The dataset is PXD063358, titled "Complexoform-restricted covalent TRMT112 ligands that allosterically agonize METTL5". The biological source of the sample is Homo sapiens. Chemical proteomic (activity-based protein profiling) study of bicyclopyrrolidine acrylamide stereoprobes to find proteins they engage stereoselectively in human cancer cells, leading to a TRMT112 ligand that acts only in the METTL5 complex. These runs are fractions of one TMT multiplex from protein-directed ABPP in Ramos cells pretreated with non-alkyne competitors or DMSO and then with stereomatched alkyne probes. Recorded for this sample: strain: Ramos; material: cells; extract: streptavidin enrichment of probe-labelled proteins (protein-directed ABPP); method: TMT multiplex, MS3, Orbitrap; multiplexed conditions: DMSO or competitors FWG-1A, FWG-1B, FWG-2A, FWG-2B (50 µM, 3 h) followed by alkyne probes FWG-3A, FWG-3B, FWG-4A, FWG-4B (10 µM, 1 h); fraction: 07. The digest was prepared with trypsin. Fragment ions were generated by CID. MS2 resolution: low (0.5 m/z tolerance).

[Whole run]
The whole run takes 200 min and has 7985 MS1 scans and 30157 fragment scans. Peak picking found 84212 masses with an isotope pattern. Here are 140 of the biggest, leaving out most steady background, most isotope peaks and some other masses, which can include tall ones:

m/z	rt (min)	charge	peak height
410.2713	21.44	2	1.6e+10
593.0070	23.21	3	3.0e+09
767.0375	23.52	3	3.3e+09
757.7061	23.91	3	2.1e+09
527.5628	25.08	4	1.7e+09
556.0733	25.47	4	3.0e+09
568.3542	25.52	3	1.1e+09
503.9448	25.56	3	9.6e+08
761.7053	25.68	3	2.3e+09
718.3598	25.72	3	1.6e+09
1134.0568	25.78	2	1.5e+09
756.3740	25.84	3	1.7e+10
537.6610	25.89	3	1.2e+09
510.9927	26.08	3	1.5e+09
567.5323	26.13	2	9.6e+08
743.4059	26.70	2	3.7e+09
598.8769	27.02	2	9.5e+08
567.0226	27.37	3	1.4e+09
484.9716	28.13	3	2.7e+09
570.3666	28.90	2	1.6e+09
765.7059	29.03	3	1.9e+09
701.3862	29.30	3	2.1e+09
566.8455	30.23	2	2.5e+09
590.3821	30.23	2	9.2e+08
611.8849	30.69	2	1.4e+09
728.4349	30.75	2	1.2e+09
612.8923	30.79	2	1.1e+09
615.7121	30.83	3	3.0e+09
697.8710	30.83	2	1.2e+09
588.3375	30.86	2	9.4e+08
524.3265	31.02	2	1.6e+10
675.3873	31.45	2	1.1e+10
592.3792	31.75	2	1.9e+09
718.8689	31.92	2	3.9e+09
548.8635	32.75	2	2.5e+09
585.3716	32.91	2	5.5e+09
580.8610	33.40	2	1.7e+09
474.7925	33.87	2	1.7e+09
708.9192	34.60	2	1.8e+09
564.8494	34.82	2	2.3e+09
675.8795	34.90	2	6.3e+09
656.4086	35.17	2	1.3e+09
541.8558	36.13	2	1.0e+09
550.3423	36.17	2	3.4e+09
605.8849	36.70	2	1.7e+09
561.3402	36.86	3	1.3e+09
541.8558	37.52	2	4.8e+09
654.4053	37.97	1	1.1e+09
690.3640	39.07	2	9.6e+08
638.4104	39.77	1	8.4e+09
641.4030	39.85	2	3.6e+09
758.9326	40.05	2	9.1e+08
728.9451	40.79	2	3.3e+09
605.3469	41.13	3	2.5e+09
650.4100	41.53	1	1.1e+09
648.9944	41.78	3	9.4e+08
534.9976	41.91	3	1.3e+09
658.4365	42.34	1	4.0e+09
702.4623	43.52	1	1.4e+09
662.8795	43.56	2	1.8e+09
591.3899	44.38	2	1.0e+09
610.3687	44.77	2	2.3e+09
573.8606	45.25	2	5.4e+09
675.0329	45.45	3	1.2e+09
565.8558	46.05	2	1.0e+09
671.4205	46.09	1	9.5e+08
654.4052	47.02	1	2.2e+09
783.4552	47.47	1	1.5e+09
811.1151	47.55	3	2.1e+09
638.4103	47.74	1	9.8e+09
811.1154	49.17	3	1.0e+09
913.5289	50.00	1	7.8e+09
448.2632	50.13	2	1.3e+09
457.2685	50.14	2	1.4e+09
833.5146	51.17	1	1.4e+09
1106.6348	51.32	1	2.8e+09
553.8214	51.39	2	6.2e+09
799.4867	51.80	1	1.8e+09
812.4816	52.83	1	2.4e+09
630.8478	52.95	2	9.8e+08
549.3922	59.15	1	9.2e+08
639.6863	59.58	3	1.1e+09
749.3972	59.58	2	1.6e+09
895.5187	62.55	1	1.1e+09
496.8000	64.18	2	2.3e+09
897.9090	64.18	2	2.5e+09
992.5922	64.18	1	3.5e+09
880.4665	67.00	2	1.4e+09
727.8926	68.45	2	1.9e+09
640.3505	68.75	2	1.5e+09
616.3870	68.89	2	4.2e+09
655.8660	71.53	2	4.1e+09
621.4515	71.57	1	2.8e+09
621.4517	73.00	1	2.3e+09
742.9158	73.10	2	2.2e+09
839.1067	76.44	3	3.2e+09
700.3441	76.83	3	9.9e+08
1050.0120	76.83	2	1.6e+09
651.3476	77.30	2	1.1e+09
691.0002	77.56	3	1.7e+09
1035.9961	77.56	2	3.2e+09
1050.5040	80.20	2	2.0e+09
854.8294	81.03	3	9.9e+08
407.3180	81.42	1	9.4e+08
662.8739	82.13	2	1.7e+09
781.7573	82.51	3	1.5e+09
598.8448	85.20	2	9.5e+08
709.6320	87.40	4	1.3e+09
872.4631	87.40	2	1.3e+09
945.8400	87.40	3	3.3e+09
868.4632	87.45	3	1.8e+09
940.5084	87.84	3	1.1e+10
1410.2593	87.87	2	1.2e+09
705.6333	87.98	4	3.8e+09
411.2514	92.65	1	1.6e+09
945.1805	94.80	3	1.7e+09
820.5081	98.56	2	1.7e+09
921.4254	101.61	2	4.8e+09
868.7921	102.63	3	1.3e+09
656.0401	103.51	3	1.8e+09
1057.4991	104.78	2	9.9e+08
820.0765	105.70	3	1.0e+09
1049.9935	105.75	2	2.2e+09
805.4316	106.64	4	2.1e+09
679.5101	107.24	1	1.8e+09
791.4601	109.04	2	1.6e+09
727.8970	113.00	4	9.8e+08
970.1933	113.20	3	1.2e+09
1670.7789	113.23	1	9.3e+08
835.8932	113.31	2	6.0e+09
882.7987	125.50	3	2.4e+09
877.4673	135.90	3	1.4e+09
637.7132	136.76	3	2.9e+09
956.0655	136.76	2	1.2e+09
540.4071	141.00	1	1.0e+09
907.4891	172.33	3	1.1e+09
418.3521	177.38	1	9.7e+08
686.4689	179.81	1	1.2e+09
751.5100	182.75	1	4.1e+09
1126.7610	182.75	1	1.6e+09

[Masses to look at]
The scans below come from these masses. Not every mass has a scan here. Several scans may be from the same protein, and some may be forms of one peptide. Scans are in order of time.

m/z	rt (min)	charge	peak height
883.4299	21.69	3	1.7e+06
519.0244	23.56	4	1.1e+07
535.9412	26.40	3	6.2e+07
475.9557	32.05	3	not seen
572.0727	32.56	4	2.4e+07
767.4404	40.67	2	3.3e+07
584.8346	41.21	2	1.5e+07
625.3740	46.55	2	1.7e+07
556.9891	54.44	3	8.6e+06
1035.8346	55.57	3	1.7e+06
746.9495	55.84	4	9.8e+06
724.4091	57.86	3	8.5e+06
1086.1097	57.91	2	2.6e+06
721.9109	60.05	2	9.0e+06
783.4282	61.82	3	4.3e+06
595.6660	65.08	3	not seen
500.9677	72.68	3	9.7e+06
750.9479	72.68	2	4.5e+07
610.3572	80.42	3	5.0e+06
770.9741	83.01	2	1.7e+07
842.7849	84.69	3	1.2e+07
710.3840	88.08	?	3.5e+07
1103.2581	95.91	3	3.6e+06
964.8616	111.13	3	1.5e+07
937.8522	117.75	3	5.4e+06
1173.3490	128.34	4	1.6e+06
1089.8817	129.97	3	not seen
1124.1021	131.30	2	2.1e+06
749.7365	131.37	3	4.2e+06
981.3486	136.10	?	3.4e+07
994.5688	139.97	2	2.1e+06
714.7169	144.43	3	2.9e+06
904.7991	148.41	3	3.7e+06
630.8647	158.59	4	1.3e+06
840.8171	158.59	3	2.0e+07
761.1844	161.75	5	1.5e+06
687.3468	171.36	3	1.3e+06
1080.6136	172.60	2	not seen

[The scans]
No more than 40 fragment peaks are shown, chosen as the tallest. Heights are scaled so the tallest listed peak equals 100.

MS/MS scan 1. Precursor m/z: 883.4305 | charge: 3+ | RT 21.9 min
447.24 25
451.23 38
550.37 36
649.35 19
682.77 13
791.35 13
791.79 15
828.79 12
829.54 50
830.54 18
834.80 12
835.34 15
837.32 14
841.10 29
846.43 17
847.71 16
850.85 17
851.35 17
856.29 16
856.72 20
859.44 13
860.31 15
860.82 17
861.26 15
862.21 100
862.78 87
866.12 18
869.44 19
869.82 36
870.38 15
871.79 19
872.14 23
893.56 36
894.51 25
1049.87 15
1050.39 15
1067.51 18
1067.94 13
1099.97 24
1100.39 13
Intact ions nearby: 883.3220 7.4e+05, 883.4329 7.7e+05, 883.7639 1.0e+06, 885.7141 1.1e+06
Fragment ions: 451.23 (y1 +K[+304.2071]), 550.37 (y2 +V), 649.35 (y3 +V), 893.56 (y5 +PM[+15.9949]), 447.24 (y5^2+), 1067.51 (y7 +SS), 682.77 (b9^2+), 791.79 (b11^2+ +GC[+57.0215]), 834.80 (b12^2+ +S), 1049.87 (b16^2+), 869.44 (b13-H2O^2+), 894.51 (y5 isotope)
Proposed sequence: [+304.2071]-AMHQAQTM[+31.9898]EGC[+57.0215]SSPM[+15.9949]VVK[+304.2071] - 0.20 or [+304.2071]-AM[+31.9898]HQAQTMEGC[+57.0215]SSPM[+15.9949]VVK[+304.2071] - 0.15
The doubt is over which residue is modified.
Protein: CUGBP Elav-like family member 1 (CELF1, Q92879), if the peptide is right

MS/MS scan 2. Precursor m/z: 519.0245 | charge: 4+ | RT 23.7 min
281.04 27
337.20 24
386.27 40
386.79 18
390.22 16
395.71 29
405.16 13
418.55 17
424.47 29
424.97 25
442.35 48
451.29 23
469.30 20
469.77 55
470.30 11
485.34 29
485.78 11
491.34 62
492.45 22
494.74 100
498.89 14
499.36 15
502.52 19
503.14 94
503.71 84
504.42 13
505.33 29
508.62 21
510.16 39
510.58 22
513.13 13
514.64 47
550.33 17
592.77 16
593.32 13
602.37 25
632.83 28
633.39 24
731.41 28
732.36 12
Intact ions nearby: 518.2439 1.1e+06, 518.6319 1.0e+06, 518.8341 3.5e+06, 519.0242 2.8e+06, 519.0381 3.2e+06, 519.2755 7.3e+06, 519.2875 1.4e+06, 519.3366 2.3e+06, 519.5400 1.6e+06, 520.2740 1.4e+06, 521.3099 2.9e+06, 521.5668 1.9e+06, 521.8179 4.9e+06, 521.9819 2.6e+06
Fragment ions: 390.22 (y3 +QSR), 503.14 (y4 +I), 602.37 (y5 +V), 731.41 (y6 +E), 592.77 (b7^2+), 491.34 (b10^3+ +SAE), 514.64 (parent-H2O^4+), 732.36 (y6 isotope)
Proposed sequence: [+304.2071]-RPDSTWHSAEVIQSR - 0.98
Protein: Histone acetyltransferase KAT8 (KAT8, Q9H7Z6)

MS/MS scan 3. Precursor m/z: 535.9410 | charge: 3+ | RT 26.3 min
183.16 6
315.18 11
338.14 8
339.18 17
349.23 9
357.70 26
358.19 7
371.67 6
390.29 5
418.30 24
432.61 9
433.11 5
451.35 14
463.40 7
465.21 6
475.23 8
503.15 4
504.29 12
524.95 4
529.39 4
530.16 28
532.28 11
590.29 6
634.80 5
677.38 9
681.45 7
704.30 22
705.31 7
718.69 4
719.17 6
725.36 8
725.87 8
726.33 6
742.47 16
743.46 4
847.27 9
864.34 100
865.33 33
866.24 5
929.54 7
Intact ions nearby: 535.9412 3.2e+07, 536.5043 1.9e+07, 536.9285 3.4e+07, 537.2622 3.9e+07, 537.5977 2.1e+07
Fragment ions: 338.14 (y2 +YR), 475.23 (y3 +H), 590.29 (y4 +D), 704.30 (y5 +N), 864.34 (y6 +C[+57.0215]), 432.61 (y6^2+), 418.30 (b1 +[+304.2071]-I), 532.28 (b2 +N), 315.18 (b3^2+ +P), 742.47 (b4 +I), 634.80 (b8^2+), 847.27 (y6-NH3), 725.36 (b4-NH3), 390.29 (a1), 504.29 (a2), 530.16 (parent-H2O^3+), 705.31 (y5 isotope), 743.46 (b4 isotope), 865.33 (y6 isotope)
Proposed sequence: [+304.2071]-INPIC[+57.0215]NDHYR - 0.99
Protein: Lymphokine-activated killer T-cell-originated protein kinase (PBK, Q96KB5)

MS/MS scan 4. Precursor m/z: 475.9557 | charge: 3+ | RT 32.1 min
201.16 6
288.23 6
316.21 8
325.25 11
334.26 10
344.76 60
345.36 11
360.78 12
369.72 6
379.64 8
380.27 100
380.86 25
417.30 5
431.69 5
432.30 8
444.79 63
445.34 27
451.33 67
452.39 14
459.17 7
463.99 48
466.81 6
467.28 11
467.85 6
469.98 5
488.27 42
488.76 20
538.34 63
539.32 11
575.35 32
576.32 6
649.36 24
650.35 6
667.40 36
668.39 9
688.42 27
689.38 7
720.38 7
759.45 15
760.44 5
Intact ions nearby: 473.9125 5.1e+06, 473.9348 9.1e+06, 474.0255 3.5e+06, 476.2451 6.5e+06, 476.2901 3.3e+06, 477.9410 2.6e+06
Fragment ions: 451.33 (y1 +K[+304.2071]), 538.34 (y2 +S), 667.40 (y3 +E), 334.26 (y3^2+), 369.72 (y4^2+ +A), 575.35 (b3 +[+304.2071]-AAQ), 688.42 (b4 +L), 344.76 (b4^2+), 759.45 (b5 +A), 380.27 (b5^2+), 444.79 (b6^2+ +E), 488.27 (b7^2+ +S), 649.36 (y3-H2O), 720.38 (y4-H2O), 360.78 (y4-H2O^2+), 417.30 (y5-H2O^2+), 469.98 (parent-H2O^3+), 452.39 (y1 isotope), 539.32 (y2 isotope), 576.32 (b3 isotope), 668.39 (y3 isotope), 689.38 (b4 isotope), 760.44 (b5 isotope)
Proposed sequence: [+304.2071]-AAQLAESK[+304.2071] - 0.99
Protein: Wings apart-like protein homolog (WAPL, Q7Z5K2)

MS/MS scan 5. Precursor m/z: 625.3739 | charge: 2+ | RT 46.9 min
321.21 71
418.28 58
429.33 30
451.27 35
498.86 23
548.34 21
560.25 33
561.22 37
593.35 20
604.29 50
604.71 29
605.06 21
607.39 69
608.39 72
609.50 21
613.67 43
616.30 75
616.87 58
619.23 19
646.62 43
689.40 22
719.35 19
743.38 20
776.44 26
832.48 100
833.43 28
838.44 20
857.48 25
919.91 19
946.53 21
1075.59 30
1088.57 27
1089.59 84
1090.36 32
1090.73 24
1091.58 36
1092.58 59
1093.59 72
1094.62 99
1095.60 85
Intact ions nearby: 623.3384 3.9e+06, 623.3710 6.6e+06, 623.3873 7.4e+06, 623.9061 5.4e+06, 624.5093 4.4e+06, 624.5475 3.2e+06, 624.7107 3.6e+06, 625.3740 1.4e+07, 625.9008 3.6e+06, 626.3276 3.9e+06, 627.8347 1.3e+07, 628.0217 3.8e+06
Fragment ions: 561.22 (y5), 832.48 (y8 +SAI), 418.28 (b1 +[+304.2071]-I), 689.40 (b4 +SAI), 776.44 (b5 +S), 946.53 (b7 +VA), 1075.59 (b8 +E), 857.48 (b6-H2O), 548.34 (a3), 616.30 (parent-H2O^2+), 833.43 (y8 isotope)
Proposed sequence: [+304.2071]-ISAISVAER - 0.75
Protein: ATP-dependent DNA/RNA helicase DHX36 (DHX36, Q9H2U1) (or a close relative), if the peptide is right

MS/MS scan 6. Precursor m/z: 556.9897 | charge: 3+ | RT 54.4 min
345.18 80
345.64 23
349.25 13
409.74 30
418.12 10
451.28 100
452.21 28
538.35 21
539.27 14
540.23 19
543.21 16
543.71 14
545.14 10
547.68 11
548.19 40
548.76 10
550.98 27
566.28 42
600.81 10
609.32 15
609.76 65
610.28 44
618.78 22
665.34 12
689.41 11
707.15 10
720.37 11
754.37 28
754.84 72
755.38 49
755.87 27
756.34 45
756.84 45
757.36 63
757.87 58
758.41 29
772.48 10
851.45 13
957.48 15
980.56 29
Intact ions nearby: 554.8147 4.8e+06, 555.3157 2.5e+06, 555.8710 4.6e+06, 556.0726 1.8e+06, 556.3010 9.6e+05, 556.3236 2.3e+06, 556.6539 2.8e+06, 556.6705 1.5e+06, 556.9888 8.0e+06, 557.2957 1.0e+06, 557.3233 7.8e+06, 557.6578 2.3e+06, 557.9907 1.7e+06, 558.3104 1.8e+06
Fragment ions: 451.28 (y1 +K[+304.2071]), 566.28 (y2 +D), 665.34 (y3 +V), 851.45 (y4 +W), 980.56 (y5 +E), 548.19 (y6^2+ +D), 689.41 (b3 +[+304.2071]-RLD), 345.18 (b3^2+), 409.74 (b4^2+ +E), 609.76 (b7^2+ +WVD), 600.81 (b7-H2O^2+), 550.98 (parent-H2O^3+), 452.21 (y1 isotope)
Proposed sequence: [+304.2071]-RLDEWVDK[+304.2071] - 0.99
Protein: Histone acetyltransferase KAT8 (KAT8, Q9H7Z6)

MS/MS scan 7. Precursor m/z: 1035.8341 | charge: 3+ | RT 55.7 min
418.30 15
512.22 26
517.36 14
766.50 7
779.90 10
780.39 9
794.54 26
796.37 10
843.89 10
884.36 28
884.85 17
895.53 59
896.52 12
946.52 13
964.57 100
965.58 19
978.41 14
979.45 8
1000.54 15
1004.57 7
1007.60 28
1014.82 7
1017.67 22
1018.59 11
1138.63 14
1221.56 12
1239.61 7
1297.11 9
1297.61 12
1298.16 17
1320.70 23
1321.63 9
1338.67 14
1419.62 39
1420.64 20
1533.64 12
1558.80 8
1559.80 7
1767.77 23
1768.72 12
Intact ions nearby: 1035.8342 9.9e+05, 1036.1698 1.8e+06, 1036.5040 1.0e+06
Fragment ions: 978.41 (y10), 1419.62 (y15), 1533.64 (y16 +N), 1767.77 (y18 +PH), 884.36 (y18^2+), 796.37 (b4), 895.53 (b5 +V), 1138.63 (b8 +SGV), 1239.61 (b9 +T), 1338.67 (b10 +V), 843.89 (b13^2+ +PHN), 1014.82 (b17^2+), 964.57 (b6-H2O), 1221.56 (b9-H2O), 1320.70 (b10-H2O), 896.52 (b5 isotope), 965.58 (b6-H2O isotope), 1321.63 (b10-H2O isotope), 1420.64 (y15 isotope), 1768.72 (y18 isotope)
Proposed sequence: [+304.2071]-SFEQVSGVTVPHNPSSAVGC[+57.0215]GAGTDANR - 0.90
Protein: Hyccin (HYCC1, Q9BYI3)

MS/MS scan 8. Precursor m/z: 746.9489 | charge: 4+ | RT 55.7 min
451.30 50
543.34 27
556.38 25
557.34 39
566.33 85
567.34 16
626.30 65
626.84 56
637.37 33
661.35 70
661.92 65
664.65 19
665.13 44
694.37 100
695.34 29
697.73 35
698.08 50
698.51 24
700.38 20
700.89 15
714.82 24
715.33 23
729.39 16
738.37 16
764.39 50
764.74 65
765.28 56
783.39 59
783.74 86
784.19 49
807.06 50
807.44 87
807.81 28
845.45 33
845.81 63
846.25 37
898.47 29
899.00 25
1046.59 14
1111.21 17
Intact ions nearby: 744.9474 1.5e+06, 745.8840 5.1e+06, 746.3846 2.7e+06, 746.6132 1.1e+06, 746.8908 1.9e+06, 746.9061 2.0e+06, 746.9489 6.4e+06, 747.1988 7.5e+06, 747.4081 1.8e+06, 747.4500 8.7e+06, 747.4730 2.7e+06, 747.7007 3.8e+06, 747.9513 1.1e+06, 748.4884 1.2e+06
Fragment ions: no assignments
Proposed sequence: unidentified

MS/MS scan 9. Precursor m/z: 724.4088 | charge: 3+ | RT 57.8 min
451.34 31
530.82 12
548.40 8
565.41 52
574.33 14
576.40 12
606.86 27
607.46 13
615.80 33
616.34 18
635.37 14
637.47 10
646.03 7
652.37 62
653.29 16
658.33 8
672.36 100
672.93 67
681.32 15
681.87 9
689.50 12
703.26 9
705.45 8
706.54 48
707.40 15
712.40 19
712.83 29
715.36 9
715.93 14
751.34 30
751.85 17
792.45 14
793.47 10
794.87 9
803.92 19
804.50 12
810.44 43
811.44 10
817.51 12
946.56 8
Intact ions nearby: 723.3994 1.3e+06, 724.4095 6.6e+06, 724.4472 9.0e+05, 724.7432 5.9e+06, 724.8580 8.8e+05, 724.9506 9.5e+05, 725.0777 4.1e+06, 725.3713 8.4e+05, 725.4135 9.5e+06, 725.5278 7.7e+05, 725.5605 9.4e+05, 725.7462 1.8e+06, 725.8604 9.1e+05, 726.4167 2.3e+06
Fragment ions: 451.34 (y1 +K[+304.2071]), 565.41 (y2 +N), 652.37 (y3 +S), 810.44 (y5 +SA), 576.40 (b3 +[+304.2071]-SAI), 689.50 (b4 +L), 817.51 (b5 +Q), 946.56 (b6 +E), 530.82 (b7^2+ +N), 574.33 (b8^2+ +S), 681.32 (b10^2+ +TL), 803.92 (b13^2+ +SAS), 635.37 (y3-NH3), 705.45 (y4-H2O), 792.45 (y5-H2O), 615.80 (b9-H2O^2+), 672.36 (b10-H2O^2+), 715.93 (b11-H2O^2+), 751.34 (b12-H2O^2+), 548.40 (a3), 653.29 (y3 isotope), 811.44 (y5 isotope)
Proposed sequence: [+304.2071]-SAILQENSTLSASNK[+304.2071] - 0.99
Protein: Ubiquitin carboxyl-terminal hydrolase 3 (USP3, Q9Y6I4)

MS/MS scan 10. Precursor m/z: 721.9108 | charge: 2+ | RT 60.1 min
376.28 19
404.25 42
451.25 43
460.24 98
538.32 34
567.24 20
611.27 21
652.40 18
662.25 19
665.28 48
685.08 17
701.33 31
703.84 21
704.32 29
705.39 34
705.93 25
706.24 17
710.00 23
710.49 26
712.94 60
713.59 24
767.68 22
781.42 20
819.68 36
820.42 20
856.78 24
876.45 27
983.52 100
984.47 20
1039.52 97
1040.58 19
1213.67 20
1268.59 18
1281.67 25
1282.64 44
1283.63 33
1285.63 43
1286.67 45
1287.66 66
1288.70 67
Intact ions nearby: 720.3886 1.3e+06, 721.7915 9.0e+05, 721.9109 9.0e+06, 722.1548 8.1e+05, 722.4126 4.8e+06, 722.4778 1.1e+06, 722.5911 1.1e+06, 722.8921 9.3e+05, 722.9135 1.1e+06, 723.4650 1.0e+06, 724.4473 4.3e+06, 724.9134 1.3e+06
Fragment ions: 460.24 (y4), 662.25 (y6 +SD), 876.45 (y8 +TI), 1039.52 (y9 +Y), 404.25 (b1 +[+304.2071]-V), 567.24 (b2 +Y), 781.42 (b4 +TI), 983.52 (b6 +SD), 1268.59 (b9 +TIA), 376.28 (a1), 712.94 (parent-H2O^2+), 984.47 (b6 isotope), 1040.58 (y9 isotope)
Proposed sequence: [+304.2071]-VYTISDTIAR - 0.99
Protein: Leucine--tRNA ligase, mitochondrial (LARS2, Q15031)

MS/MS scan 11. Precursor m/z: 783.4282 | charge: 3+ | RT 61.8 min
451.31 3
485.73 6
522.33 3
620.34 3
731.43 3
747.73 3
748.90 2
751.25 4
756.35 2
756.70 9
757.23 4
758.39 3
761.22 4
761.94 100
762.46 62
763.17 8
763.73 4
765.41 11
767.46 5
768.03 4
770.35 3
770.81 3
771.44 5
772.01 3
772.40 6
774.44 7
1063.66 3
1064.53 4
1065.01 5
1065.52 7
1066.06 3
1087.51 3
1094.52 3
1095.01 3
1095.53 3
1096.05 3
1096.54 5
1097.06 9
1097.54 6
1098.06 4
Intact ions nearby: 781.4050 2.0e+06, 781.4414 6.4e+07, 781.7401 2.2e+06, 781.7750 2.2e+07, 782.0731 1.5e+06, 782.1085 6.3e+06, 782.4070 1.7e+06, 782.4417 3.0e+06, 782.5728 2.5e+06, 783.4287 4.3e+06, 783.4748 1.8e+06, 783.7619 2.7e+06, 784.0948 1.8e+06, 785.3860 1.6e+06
Fragment ions: no assignments
Proposed sequence: [+304.2071]-LM[+15.9949]QQLLESDK[+304.2071]YAER - 0.60
Protein: Stalled ribosome sensor GCN1 (GCN1, Q92616), if the peptide is right

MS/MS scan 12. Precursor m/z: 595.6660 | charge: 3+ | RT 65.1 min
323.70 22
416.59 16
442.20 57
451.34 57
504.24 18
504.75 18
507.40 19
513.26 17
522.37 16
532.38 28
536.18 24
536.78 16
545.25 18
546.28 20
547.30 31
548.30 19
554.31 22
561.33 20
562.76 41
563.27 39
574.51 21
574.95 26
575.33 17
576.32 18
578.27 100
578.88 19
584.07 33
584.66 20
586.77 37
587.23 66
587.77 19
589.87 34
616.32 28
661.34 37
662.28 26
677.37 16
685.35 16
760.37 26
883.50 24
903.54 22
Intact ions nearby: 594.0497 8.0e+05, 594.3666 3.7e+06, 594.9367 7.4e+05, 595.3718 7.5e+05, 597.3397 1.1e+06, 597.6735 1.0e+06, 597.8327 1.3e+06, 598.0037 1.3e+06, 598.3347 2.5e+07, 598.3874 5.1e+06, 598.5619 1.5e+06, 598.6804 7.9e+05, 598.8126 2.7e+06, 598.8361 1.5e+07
Fragment ions: 532.38 (y4), 661.34 (y5 +E), 760.37 (y6 +V), 547.30 (b2 +NK[+304.2071]), 323.70 (b3^2+ +V), 562.76 (b7^2+), 513.26 (b6^2+ or y8^2+), 589.87 (parent-H2O^3+)
Proposed sequence: NK[+304.2071]VDTYVEFPLR - 0.55
Protein: Ubiquitin carboxyl-terminal hydrolase 3 (USP3, Q9Y6I4), if the peptide is right

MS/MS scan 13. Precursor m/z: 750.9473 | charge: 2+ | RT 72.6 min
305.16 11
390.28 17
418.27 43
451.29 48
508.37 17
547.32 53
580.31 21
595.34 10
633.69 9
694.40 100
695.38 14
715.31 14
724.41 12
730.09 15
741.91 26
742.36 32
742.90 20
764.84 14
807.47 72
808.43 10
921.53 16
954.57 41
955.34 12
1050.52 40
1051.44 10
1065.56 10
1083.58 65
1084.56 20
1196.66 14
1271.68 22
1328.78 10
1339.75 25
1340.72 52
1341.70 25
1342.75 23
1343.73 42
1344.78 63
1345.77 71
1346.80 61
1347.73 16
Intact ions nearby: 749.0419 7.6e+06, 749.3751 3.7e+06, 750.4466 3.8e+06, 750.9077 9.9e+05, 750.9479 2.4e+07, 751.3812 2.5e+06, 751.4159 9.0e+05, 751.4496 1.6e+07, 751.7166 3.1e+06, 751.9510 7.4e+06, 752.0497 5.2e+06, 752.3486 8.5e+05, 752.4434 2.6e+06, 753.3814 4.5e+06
Fragment ions: 451.29 (y1 +K[+304.2071]), 580.31 (y2 +E), 807.47 (y4 +IN), 954.57 (y5 +F), 1083.58 (y6 +E), 418.27 (b1 +[+304.2071]-I), 547.32 (b2 +E), 921.53 (b5 +FIN), 1050.52 (b6 +E), 1065.56 (y6-H2O), 390.28 (a1), 694.40 (y3 or b3), 742.36 (parent-H2O^2+), 808.43 (y4 isotope), 1051.44 (b6 isotope), 1084.56 (y6 isotope)
Proposed sequence: [+304.2071]-IEFINEK[+304.2071] - 0.99
Protein: Nuclear protein AMMECR1 (AMMECR1, Q9Y4X0) (or a close relative)

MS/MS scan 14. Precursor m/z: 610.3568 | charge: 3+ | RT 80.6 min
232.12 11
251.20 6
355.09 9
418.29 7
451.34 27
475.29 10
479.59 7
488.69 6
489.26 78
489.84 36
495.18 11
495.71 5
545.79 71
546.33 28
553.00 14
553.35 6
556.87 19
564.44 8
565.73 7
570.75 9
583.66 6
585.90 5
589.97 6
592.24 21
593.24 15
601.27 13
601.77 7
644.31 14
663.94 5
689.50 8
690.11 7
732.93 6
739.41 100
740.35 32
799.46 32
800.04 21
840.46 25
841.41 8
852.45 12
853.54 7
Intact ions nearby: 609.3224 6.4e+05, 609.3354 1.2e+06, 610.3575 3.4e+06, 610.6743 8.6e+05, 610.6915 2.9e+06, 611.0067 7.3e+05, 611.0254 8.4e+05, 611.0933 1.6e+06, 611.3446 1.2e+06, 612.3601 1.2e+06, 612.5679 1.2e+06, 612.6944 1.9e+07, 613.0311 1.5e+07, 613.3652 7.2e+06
Fragment ions: 232.12 (y2 +GR), 739.41 (y7), 852.45 (y8 +L), 495.18 (y9^2+ +H), 418.29 (b1 +[+304.2071]-I), 644.31 (b3 +PE), 840.46 (b5 +PV), 489.26 (b6^2+ +H), 545.79 (b7^2+ +L), 799.46 (b12^2+), 732.93 (b11-H2O^2+), 740.35 (y7 isotope), 841.41 (b5 isotope), 853.54 (y8 isotope)
Proposed sequence: [+304.2071]-IPEPVHLPVVPDGR - 0.90
Protein: ABI gene family member 3 (ABI3, Q9P2A4)

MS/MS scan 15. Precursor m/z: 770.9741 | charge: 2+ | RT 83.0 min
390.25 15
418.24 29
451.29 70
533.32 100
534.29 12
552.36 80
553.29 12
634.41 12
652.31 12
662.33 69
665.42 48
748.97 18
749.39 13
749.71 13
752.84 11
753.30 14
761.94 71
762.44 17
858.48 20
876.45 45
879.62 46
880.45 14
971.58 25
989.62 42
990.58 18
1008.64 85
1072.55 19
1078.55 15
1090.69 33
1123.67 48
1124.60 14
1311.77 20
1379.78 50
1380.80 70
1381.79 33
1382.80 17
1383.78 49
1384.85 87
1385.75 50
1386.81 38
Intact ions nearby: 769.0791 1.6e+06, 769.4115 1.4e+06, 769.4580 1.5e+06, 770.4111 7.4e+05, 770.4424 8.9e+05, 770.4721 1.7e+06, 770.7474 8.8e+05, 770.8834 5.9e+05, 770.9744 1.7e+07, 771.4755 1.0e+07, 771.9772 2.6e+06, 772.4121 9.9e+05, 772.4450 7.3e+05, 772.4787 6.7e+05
Fragment ions: 451.29 (y1 +K[+304.2071]), 665.42 (y3 +TI), 879.62 (y5 +TL), 1008.64 (y6 +E), 1123.67 (y7 +D), 418.24 (b1 +[+304.2071]-I), 533.32 (b2 +D), 662.33 (b3 +E), 876.45 (b5 +TL), 1090.69 (b7 +TI), 858.48 (b5-H2O), 1072.55 (b7-H2O), 390.25 (a1), 634.41 (a3), 761.94 (parent-H2O^2+), 534.29 (b2 isotope), 880.45 (y5 isotope), 1124.60 (y7 isotope)
Proposed sequence: [+304.2071]-IDETLTIK[+304.2071] - 0.70 or [+304.2071]-IDETLITK[+304.2071] - 0.30
The peaks leave doubt about the order of one residue pair.
Protein: FYVE, RhoGEF and PH domain-containing protein 6 (FGD6, Q6ZV73), if the peptide is right

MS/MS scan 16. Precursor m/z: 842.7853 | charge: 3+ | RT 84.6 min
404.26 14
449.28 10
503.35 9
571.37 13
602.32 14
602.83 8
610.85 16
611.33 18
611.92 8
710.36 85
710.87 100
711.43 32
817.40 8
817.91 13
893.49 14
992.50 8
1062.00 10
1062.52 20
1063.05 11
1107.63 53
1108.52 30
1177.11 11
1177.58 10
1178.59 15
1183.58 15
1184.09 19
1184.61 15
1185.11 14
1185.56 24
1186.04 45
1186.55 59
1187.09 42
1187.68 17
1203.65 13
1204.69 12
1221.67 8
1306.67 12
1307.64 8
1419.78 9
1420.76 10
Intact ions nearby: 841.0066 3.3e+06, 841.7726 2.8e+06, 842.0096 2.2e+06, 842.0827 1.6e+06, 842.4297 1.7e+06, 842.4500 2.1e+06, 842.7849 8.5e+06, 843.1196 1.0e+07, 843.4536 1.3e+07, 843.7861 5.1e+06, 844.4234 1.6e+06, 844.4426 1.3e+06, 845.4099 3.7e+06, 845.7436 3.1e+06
Fragment ions: 571.37 (y4), 449.28 (y7^2+ +LGR), 611.33 (y10^2+ +PPE), 1419.78 (y12 +AQ), 710.87 (y12^2+), 817.91 (y14^2+ +VD), 1062.52 (y18^2+), 404.26 (b1 +[+304.2071]-V), 503.35 (b2 +V), 893.49 (b5 +TC[+57.0215]E), 992.50 (b6 +V), 1107.63 (b7 +D), 1178.59 (b8 +A), 1306.67 (b9 +Q), 1177.11 (b18^2+), 1203.65 (y10-NH3), 602.83 (y10-NH3^2+), 1108.52 (b7 isotope), 1307.64 (b9 isotope), 1420.76 (y12 isotope)
Proposed sequence: [+304.2071]-VVTC[+57.0215]EVDAQPPELGRPLWR - 0.99
Protein: Catechol O-methyltransferase domain-containing protein 1 (COMTD1, Q86VU5)

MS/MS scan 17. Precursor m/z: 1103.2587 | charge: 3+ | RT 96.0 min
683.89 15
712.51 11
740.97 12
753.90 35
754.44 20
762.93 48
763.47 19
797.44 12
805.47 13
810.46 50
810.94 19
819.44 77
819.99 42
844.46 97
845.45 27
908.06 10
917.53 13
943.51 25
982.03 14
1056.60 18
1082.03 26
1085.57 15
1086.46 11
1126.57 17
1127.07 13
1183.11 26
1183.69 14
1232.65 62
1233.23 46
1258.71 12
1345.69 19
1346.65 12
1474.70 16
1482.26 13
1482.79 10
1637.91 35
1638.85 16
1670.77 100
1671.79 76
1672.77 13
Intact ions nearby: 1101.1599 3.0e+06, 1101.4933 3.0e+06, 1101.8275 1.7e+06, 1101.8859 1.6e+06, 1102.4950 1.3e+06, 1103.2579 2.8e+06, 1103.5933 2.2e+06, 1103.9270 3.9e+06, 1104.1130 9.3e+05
Fragment ions: 844.46 (y7), 943.51 (y8 +V), 1056.60 (y9 +I), 1258.71 (y11 +SD), 1345.69 (y12 +S), 1474.70 (y13 +E), 1670.77 (y15 +PV), 683.89 (b7^2+), 712.51 (b8^2+ +G), 762.93 (b9^2+ +T), 1637.91 (b10 +I), 819.44 (b10^2+), 917.53 (b12^2+ +PV), 982.03 (b13^2+ +E), 1126.57 (b16^2+ +SSD), 1183.11 (b17^2+ +I), 1232.65 (b18^2+ +V), 1482.26 (b22^2+), 810.46 (a2 or b10-H2O^2+), 845.45 (y7 isotope), 1346.65 (y12 isotope), 1638.85 (b10 isotope), 1671.79 (y15 isotope)
Proposed sequence: [+304.2071]-TK[+304.2071]VENGEGTIPVESSDIVPTWDGIR - 0.90
Protein: Double-stranded RNA-specific adenosine deaminase (ADAR, P55265)

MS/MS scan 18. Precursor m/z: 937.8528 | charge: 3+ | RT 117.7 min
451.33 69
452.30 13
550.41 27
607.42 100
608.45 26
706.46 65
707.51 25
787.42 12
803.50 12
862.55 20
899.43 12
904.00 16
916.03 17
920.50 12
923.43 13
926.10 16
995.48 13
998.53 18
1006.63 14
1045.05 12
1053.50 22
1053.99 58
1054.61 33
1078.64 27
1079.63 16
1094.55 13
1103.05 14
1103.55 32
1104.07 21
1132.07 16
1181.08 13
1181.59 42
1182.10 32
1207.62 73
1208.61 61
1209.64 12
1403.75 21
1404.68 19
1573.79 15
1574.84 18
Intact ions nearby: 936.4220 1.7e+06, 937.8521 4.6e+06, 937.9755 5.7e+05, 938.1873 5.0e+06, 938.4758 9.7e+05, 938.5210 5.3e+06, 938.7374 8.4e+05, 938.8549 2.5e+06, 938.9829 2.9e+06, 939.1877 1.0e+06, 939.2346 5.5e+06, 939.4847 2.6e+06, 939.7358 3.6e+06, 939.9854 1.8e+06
Fragment ions: 451.33 (y1 +K[+304.2071]), 550.41 (y2 +V), 607.42 (y3 +G), 706.46 (y4 +V), 862.55 (y6 +GV), 1006.63 (y8 +GS), 1078.64 (b7), 1207.62 (b8 +E), 1403.75 (b10 +PV), 1573.79 (b12 +GL), 787.42 (b12^2+), 1053.99 (b18^2+), 1103.55 (b19^2+ +V), 1132.07 (b20^2+ +G), 1181.59 (b21^2+ +V), 995.48 (b17-H2O^2+ or b17-NH3^2+), 1094.55 (b19-H2O^2+ or b19-NH3^2+), 452.30 (y1 isotope), 608.45 (y3 isotope), 707.51 (y4 isotope), 1079.63 (b7 isotope), 1208.61 (b8 isotope), 1404.68 (b10 isotope), 1574.84 (b12 isotope)
Proposed sequence: [+304.2071]-VIM[+15.9949]GEEVEPVGLMTGSGVVGVK[+304.2071] - 0.90
Protein: Multifunctional protein CAD (CAD, P27708)

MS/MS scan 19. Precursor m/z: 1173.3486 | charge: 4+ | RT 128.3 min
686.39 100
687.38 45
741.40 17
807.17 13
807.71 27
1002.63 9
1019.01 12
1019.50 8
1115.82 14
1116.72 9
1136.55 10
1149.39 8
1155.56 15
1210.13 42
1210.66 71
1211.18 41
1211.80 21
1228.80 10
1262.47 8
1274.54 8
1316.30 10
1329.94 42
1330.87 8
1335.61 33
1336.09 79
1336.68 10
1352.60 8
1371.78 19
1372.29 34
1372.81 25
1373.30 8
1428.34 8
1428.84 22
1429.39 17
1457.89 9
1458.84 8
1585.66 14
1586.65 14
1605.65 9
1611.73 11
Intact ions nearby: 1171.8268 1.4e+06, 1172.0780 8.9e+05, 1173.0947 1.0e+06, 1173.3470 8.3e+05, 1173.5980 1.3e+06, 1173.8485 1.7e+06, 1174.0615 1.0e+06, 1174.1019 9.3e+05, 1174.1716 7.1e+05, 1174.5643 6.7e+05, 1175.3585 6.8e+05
Fragment ions: 686.39 (y6), 1352.60 (y21^2+), 1002.63 (b7), 1115.82 (b8 +L), 1228.80 (b9 +L), 1329.94 (b10 +T), 1457.89 (b11 +Q), 1210.13 (b17^2+), 1371.78 (b20^2+ +PLI), 1428.84 (b21^2+ +L), 687.38 (y6 isotope), 1116.72 (b8 isotope), 1330.87 (b10 isotope), 1458.84 (b11 isotope)
Proposed sequence: [+304.2071]-SLAANLQLLTQGQSEQK[+304.2071]PLILTEDDDEDDDVPEGVER selected as M+1 - 0.70 or [+304.2071]-SLAANLQLLTQ[+0.9840]GQSEQK[+304.2071]PLILTEDDDEDDDVPEGVER - 0.05
Protein: Tubulin-specific chaperone D (TBCD, Q9BTW9), if the peptide is right

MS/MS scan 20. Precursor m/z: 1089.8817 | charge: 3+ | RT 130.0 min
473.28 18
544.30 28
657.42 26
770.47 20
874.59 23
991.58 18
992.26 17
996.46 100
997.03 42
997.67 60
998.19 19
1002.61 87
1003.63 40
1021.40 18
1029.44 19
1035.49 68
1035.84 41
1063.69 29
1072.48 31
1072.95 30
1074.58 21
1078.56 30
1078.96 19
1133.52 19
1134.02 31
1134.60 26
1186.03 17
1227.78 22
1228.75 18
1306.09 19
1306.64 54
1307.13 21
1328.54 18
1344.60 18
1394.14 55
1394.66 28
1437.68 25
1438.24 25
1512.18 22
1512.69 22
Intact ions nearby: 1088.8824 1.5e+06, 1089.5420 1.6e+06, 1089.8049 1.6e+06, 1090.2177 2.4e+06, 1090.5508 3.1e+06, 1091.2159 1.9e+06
Fragment ions: 473.28 (y4), 544.30 (y5 +A), 657.42 (y6 +L), 770.47 (y7 +L), 1134.02 (y20^2+), 874.59 (b5), 1002.61 (b6 +Q), 1227.78 (b8 +PQ), 1186.03 (b18^2+), 1306.09 (b20^2+ +QL), 1512.18 (b24^2+), 1021.40 (b15^2+ or y18^2+), 1003.63 (b6 isotope), 1228.75 (b8 isotope)
Proposed sequence: [+304.2071]-LLTLEQPQGDSM[+15.9949]M[+15.9949]TC[+57.0215]EQAQLLANLAR - 0.90
Protein: Catechol O-methyltransferase domain-containing protein 1 (COMTD1, Q86VU5)

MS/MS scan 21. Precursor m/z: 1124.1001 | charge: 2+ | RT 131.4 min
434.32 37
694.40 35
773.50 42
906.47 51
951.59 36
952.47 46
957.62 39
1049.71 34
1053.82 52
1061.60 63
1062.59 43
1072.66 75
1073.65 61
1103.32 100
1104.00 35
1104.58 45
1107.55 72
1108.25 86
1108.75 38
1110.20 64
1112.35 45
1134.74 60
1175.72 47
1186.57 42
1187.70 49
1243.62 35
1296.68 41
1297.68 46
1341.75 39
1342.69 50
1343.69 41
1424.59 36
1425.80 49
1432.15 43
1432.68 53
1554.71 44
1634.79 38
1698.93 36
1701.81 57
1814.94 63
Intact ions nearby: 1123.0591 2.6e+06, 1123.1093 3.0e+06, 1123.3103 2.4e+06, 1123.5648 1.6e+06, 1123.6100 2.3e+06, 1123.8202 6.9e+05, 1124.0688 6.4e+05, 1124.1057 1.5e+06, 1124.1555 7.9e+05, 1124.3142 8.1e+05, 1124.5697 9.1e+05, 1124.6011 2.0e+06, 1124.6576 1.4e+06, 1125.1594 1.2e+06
Fragment ions: 906.47 (y7), 1296.68 (y11), 1424.59 (y12 +Q), 434.32 (b1 +[+304.2071]-E), 694.40 (b3 +LF), 951.59 (b5 +EQ), 1341.75 (b9)
Proposed sequence: [+304.2071]-ELFEQYGAVYEINVLR - 0.90
Protein: CUGBP Elav-like family member 1 (CELF1, Q92879)

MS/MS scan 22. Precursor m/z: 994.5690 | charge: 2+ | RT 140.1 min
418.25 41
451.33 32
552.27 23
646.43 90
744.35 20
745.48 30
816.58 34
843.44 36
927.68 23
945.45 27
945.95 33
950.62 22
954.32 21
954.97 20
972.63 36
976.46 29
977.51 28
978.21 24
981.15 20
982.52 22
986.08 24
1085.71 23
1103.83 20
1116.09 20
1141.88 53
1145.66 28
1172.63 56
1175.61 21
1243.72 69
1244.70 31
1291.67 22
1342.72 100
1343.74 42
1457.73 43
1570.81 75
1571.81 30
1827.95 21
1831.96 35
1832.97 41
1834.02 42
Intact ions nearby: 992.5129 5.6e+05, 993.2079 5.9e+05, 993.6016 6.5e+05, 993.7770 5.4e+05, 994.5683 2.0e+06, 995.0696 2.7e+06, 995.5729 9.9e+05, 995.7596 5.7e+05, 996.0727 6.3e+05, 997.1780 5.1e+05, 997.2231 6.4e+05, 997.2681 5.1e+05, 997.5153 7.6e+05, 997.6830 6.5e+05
Fragment ions: 744.35 (y6), 843.44 (y7 +V), 972.63 (y8 +E), 1085.71 (y9 +L), 1172.63 (y10 +S), 1243.72 (y11 +A), 1342.72 (y12 +V), 1457.73 (y13 +D), 1570.81 (y14 +L), 418.25 (b1 +[+304.2071]-I), 646.43 (b3 +LD), 745.48 (b4 +V), 816.58 (b5 +A), 1145.66 (b8 +SLE), 1343.74 (y12 isotope), 1571.81 (y14 isotope)
Proposed sequence: [+304.2071]-ILDVASLEVLNEVNR - 0.99
Protein: Stalled ribosome sensor GCN1 (GCN1, Q92616)

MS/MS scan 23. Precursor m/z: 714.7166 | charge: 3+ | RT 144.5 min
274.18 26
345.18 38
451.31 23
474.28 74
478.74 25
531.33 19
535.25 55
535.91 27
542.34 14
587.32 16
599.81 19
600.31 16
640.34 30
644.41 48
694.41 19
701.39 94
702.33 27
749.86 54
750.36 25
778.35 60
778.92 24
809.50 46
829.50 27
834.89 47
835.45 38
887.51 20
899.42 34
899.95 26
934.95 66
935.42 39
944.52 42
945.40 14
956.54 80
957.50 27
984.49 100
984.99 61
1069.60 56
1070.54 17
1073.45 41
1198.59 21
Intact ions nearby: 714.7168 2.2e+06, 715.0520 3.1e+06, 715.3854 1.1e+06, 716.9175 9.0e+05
Fragment ions: 274.18 (y2 +VR), 345.18 (y3 +A), 474.28 (y4 +E), 587.32 (y5 +L), 644.41 (y6 +G), 701.39 (y7 +G), 829.50 (y8 +Q), 944.52 (y9 +D), 1073.45 (y10 +E), 531.33 (b2 +[+304.2071]-LI), 694.41 (b3 +Y), 809.50 (b4 +D), 956.54 (b5 +F), 478.74 (b5^2+), 1069.60 (b6 +I), 1198.59 (b7 +E), 599.81 (b7^2+), 749.86 (b10^2+ +DQG), 778.35 (b11^2+ +G), 834.89 (b12^2+ +L), 899.42 (b13^2+ +E), 934.95 (b14^2+ +A), 984.49 (b15^2+ +V), 702.33 (y7 isotope), 945.40 (y9 isotope), 957.50 (b5 isotope), 1070.54 (b6 isotope)
Proposed sequence: [+304.2071]-LIYDFIEDQGGLEAVR - 0.99
Protein: Actin nucleation-promoting factor WAS (WAS, P42768)

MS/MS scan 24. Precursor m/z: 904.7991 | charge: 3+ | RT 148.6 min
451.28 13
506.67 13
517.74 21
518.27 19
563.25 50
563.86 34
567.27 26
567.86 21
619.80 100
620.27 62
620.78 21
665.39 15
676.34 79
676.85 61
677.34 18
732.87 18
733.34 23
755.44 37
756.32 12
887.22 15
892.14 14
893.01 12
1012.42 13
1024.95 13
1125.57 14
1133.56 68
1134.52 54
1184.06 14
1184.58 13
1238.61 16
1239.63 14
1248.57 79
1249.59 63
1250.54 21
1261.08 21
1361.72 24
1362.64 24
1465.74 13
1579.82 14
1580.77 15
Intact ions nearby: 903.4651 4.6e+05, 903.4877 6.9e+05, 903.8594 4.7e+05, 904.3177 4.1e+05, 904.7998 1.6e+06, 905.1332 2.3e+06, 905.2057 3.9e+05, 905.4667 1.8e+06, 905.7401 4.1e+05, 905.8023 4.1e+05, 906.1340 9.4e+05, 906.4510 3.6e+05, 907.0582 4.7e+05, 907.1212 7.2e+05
Fragment ions: 518.27 (y4), 665.39 (y5 +F), 1133.56 (y9), 567.27 (y9^2+), 1248.57 (y10 +D), 1361.72 (y11 +L), 755.44 (b4), 1012.42 (b6 +PC[+57.0215]), 1125.57 (b7 +L), 563.25 (b7^2+), 1238.61 (b8 +L), 619.80 (b8^2+), 676.34 (b9^2+ +I), 733.34 (b10^2+ +L), 1579.82 (b11 +D), 1024.95 (b15^2+), 1261.08 (b19-H2O^2+ or b19-NH3^2+), 756.32 (b4 isotope), 1134.52 (y9 isotope), 1239.63 (b8 isotope), 1249.59 (y10 isotope), 1362.64 (y11 isotope), 1580.77 (b11 isotope)
Proposed sequence: [+304.2071]-ATDYPC[+57.0215]LLILDPQNEFETLR - 0.90
Protein: TBC1 domain family member 13 (TBC1D13, Q9NVG8)

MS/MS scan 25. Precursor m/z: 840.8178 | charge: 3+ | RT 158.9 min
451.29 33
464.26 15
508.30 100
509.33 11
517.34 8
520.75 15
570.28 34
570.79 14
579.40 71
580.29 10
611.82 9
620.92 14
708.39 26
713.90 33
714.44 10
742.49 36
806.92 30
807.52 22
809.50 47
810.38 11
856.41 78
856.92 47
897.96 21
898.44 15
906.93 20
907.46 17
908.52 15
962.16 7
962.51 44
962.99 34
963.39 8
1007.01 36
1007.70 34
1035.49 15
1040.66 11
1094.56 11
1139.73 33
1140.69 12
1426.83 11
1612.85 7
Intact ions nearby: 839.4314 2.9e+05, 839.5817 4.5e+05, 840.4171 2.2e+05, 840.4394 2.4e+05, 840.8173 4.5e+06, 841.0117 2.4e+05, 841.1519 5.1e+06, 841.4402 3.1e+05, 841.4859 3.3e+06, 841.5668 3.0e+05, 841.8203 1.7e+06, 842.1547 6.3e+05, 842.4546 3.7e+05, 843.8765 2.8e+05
Fragment ions: 451.29 (y1 +K[+304.2071]), 508.30 (y2 +G), 579.40 (y3 +A), 708.39 (y4 +E), 809.50 (y5 +T), 908.52 (y6 +V), 1094.56 (y8 +GE), 517.34 (b2 +[+304.2071]-VL), 464.26 (b6^2+), 1040.66 (b7 +L), 1139.73 (b8 +V), 620.92 (b9^2+ +T), 1426.83 (b11 +DA), 713.90 (b11^2+), 742.49 (b12^2+ +G), 1612.85 (b13 +E), 806.92 (b13^2+), 856.92 (b14^2+ +V), 906.93 (b15^2+ +T), 1007.01 (b17^2+ +EA), 1035.49 (b18^2+ +G), 611.82 (b9-H2O^2+), 962.51 (b16-H2O^2+), 897.96 (y15^2+ or b15-H2O^2+), 509.33 (y2 isotope), 580.29 (y3 isotope), 810.38 (y5 isotope), 1140.69 (b8 isotope)
Proposed sequence: [+304.2071]-VLPLEALVTDAGEVTEAGK[+304.2071] - 0.99
Protein: Stalled ribosome sensor GCN1 (GCN1, Q92616)

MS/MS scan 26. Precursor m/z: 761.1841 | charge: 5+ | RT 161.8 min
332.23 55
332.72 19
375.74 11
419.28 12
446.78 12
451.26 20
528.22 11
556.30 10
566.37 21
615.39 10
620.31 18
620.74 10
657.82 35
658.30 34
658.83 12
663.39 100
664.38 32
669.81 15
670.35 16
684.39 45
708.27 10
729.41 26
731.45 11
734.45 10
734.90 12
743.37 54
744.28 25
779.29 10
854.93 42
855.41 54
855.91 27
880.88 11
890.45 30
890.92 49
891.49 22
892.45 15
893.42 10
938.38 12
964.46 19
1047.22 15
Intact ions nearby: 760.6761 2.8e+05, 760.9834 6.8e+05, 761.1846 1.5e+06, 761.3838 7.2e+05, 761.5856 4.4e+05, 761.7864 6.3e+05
Fragment ions: 451.26 (y1 +K[+304.2071]), 566.37 (y2 +D), 663.39 (y3 +P), 332.23 (y3^2+), 375.74 (y4^2+ +S), 657.82 (y10^2+), 731.45 (y11^2+ +M[+15.9949]), 880.88 (y14^2+ +PSN), 938.38 (y15^2+ +D), 1047.22 (y17^2+ +AF), 419.28 (b1 +[+304.2071]-N), 615.39 (b3 +PV), 729.41 (b4 +N), 854.93 (b12^2+), 964.46 (b14^2+ +AF), 664.38 (y3 isotope)
Proposed sequence: [+304.2071]-NPVNYFAEVEQIAFDPSNM[+15.9949]PPGIEASPDK[+304.2071] selected as M+1 - 0.85
Protein: Catalase (CAT, P04040)

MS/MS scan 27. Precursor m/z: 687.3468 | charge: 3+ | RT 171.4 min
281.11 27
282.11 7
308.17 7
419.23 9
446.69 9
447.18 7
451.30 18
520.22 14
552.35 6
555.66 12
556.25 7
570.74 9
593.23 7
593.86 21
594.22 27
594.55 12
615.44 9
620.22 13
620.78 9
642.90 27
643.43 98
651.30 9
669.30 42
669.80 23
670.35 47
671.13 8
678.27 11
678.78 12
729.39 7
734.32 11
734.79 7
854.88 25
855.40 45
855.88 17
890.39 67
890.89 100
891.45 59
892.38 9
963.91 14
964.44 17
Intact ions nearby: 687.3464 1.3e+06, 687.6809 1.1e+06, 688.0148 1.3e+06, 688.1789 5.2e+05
Fragment ions: 281.11 (y2 +FD), 593.23 (y5 +QIA), 419.23 (b1 +[+304.2071]-N), 615.44 (b3 +PV), 308.17 (b3^2+), 729.39 (b4 +N), 555.66 (b7^2+ +YFA), 620.22 (b8^2+ +E), 670.35 (b9^2+ +V), 734.32 (b10^2+ +E), 855.40 (b12^2+ +QI), 890.89 (b13^2+ +A), 964.44 (b14^2+ +F), 447.18 (y4-H2O)
Proposed sequence: [+304.2071]-NPVNYFAEVEQIAFD - 0.85
Protein: Catalase (CAT, P04040)

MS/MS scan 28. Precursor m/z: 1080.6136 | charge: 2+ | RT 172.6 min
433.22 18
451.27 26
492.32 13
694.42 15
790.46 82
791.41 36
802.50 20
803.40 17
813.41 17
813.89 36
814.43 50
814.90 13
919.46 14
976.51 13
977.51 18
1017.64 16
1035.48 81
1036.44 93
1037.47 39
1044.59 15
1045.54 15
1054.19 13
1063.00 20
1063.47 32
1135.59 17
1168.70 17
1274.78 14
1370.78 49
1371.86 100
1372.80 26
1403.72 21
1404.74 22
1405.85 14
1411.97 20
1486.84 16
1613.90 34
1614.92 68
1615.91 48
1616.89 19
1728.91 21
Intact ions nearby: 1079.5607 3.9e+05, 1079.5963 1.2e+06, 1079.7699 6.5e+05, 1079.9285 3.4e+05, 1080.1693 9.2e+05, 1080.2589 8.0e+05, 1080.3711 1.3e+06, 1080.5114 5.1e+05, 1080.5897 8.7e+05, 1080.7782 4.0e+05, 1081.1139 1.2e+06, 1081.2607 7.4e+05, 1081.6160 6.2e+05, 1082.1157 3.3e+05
Fragment ions: 976.51 (y8), 1370.78 (y12), 1614.92 (y14 +ED), 433.22 (b1 +[+304.2071]-Q), 790.46 (b4 +IED), 791.41 (b4 isotope), 1615.91 (y14 isotope)
Proposed sequence: [+304.2071]-QIEDPLAILILFDEAR - 0.90
Protein: Krev interaction trapped protein 1 (KRIT1, O00522)

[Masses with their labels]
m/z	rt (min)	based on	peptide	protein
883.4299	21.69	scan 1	[+304.2071]-AMHQAQTM[+31.9898]EGC[+57.0215]SSPM[+15.9949]VVK[+304.2071] (only a guess)	CELF1, if the peptide is right
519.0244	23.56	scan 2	[+304.2071]-RPDSTWHSAEVIQSR	KAT8
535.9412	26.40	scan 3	[+304.2071]-INPIC[+57.0215]NDHYR	PBK
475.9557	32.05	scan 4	[+304.2071]-AAQLAESK[+304.2071]	WAPL
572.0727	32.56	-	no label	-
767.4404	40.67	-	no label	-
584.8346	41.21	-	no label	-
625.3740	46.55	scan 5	[+304.2071]-ISAISVAER (uncertain)	DHX36 (or a close relative), if the peptide is right
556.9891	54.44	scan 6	[+304.2071]-RLDEWVDK[+304.2071]	KAT8
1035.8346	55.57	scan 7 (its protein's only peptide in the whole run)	[+304.2071]-SFEQVSGVTVPHNPSSAVGC[+57.0215]GAGTDANR	HYCC1 (rests on one peptide)
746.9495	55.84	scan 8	no label	-
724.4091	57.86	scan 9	[+304.2071]-SAILQENSTLSASNK[+304.2071]	USP3
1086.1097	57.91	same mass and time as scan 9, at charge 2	[+304.2071]-SAILQENSTLSASNK[+304.2071]	USP3
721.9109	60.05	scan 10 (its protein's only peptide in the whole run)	[+304.2071]-VYTISDTIAR	LARS2 (rests on one peptide)
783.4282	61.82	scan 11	[+304.2071]-LM[+15.9949]QQLLESDK[+304.2071]YAER (uncertain)	GCN1, if the peptide is right
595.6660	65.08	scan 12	NK[+304.2071]VDTYVEFPLR (uncertain)	USP3, if the peptide is right
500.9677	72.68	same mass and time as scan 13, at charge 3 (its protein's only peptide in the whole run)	[+304.2071]-IEFINEK[+304.2071]	AMMECR1 (or a close relative) (rests on one peptide)
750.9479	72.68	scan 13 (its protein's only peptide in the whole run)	[+304.2071]-IEFINEK[+304.2071]	AMMECR1 (or a close relative) (rests on one peptide)
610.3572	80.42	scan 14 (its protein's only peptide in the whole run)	[+304.2071]-IPEPVHLPVVPDGR	ABI3 (rests on one peptide)
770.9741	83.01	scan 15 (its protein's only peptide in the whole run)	[+304.2071]-IDETLTIK[+304.2071] (uncertain)	FGD6, if the peptide is right (rests on one peptide)
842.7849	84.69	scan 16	[+304.2071]-VVTC[+57.0215]EVDAQPPELGRPLWR	COMTD1
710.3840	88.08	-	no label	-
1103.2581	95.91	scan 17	[+304.2071]-TK[+304.2071]VENGEGTIPVESSDIVPTWDGIR	ADAR
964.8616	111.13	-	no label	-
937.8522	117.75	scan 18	[+304.2071]-VIM[+15.9949]GEEVEPVGLMTGSGVVGVK[+304.2071]	CAD
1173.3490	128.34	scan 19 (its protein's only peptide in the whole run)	[+304.2071]-SLAANLQLLTQGQSEQK[+304.2071]PLILTEDDDEDDDVPEGVER selected as M+1 (uncertain)	TBCD, if the peptide is right (rests on one peptide)
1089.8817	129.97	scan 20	[+304.2071]-LLTLEQPQGDSM[+15.9949]M[+15.9949]TC[+57.0215]EQAQLLANLAR	COMTD1
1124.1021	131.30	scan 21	[+304.2071]-ELFEQYGAVYEINVLR	CELF1
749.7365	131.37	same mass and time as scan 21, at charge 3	[+304.2071]-ELFEQYGAVYEINVLR	CELF1
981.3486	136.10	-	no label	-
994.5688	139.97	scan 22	[+304.2071]-ILDVASLEVLNEVNR	GCN1
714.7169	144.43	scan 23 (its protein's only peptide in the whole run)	[+304.2071]-LIYDFIEDQGGLEAVR	WAS (rests on one peptide)
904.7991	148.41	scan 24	[+304.2071]-ATDYPC[+57.0215]LLILDPQNEFETLR	TBC1D13
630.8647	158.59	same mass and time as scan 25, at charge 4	[+304.2071]-VLPLEALVTDAGEVTEAGK[+304.2071]	GCN1
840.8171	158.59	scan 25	[+304.2071]-VLPLEALVTDAGEVTEAGK[+304.2071]	GCN1
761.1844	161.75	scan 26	[+304.2071]-NPVNYFAEVEQIAFDPSNM[+15.9949]PPGIEASPDK[+304.2071] selected as M+1	CAT
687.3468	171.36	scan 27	[+304.2071]-NPVNYFAEVEQIAFD	CAT
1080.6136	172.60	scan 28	[+304.2071]-QIEDPLAILILFDEAR	KRIT1

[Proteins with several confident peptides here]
- Scans 2 and 6: 2 peptides of Histone acetyltransferase KAT8 (KAT8, Q9H7Z6). These scans cover residues 65-79 and 99-106 of its 458 residues.
- Scans 16 and 20: 2 peptides of Catechol O-methyltransferase domain-containing protein 1 (COMTD1, Q86VU5). These scans cover residues 74-99 and 130-148 of its 262 residues.
- Scans 22 and 25: 2 peptides of Stalled ribosome sensor GCN1 (GCN1, Q92616). These scans cover residues 617-635 and 2635-2649 of its 2671 residues. Scan 11 may belong here too.
- Scans 26 and 27: 2 peptides of Catalase (CAT, P04040). These scans cover residues 321-349 of its 527 residues.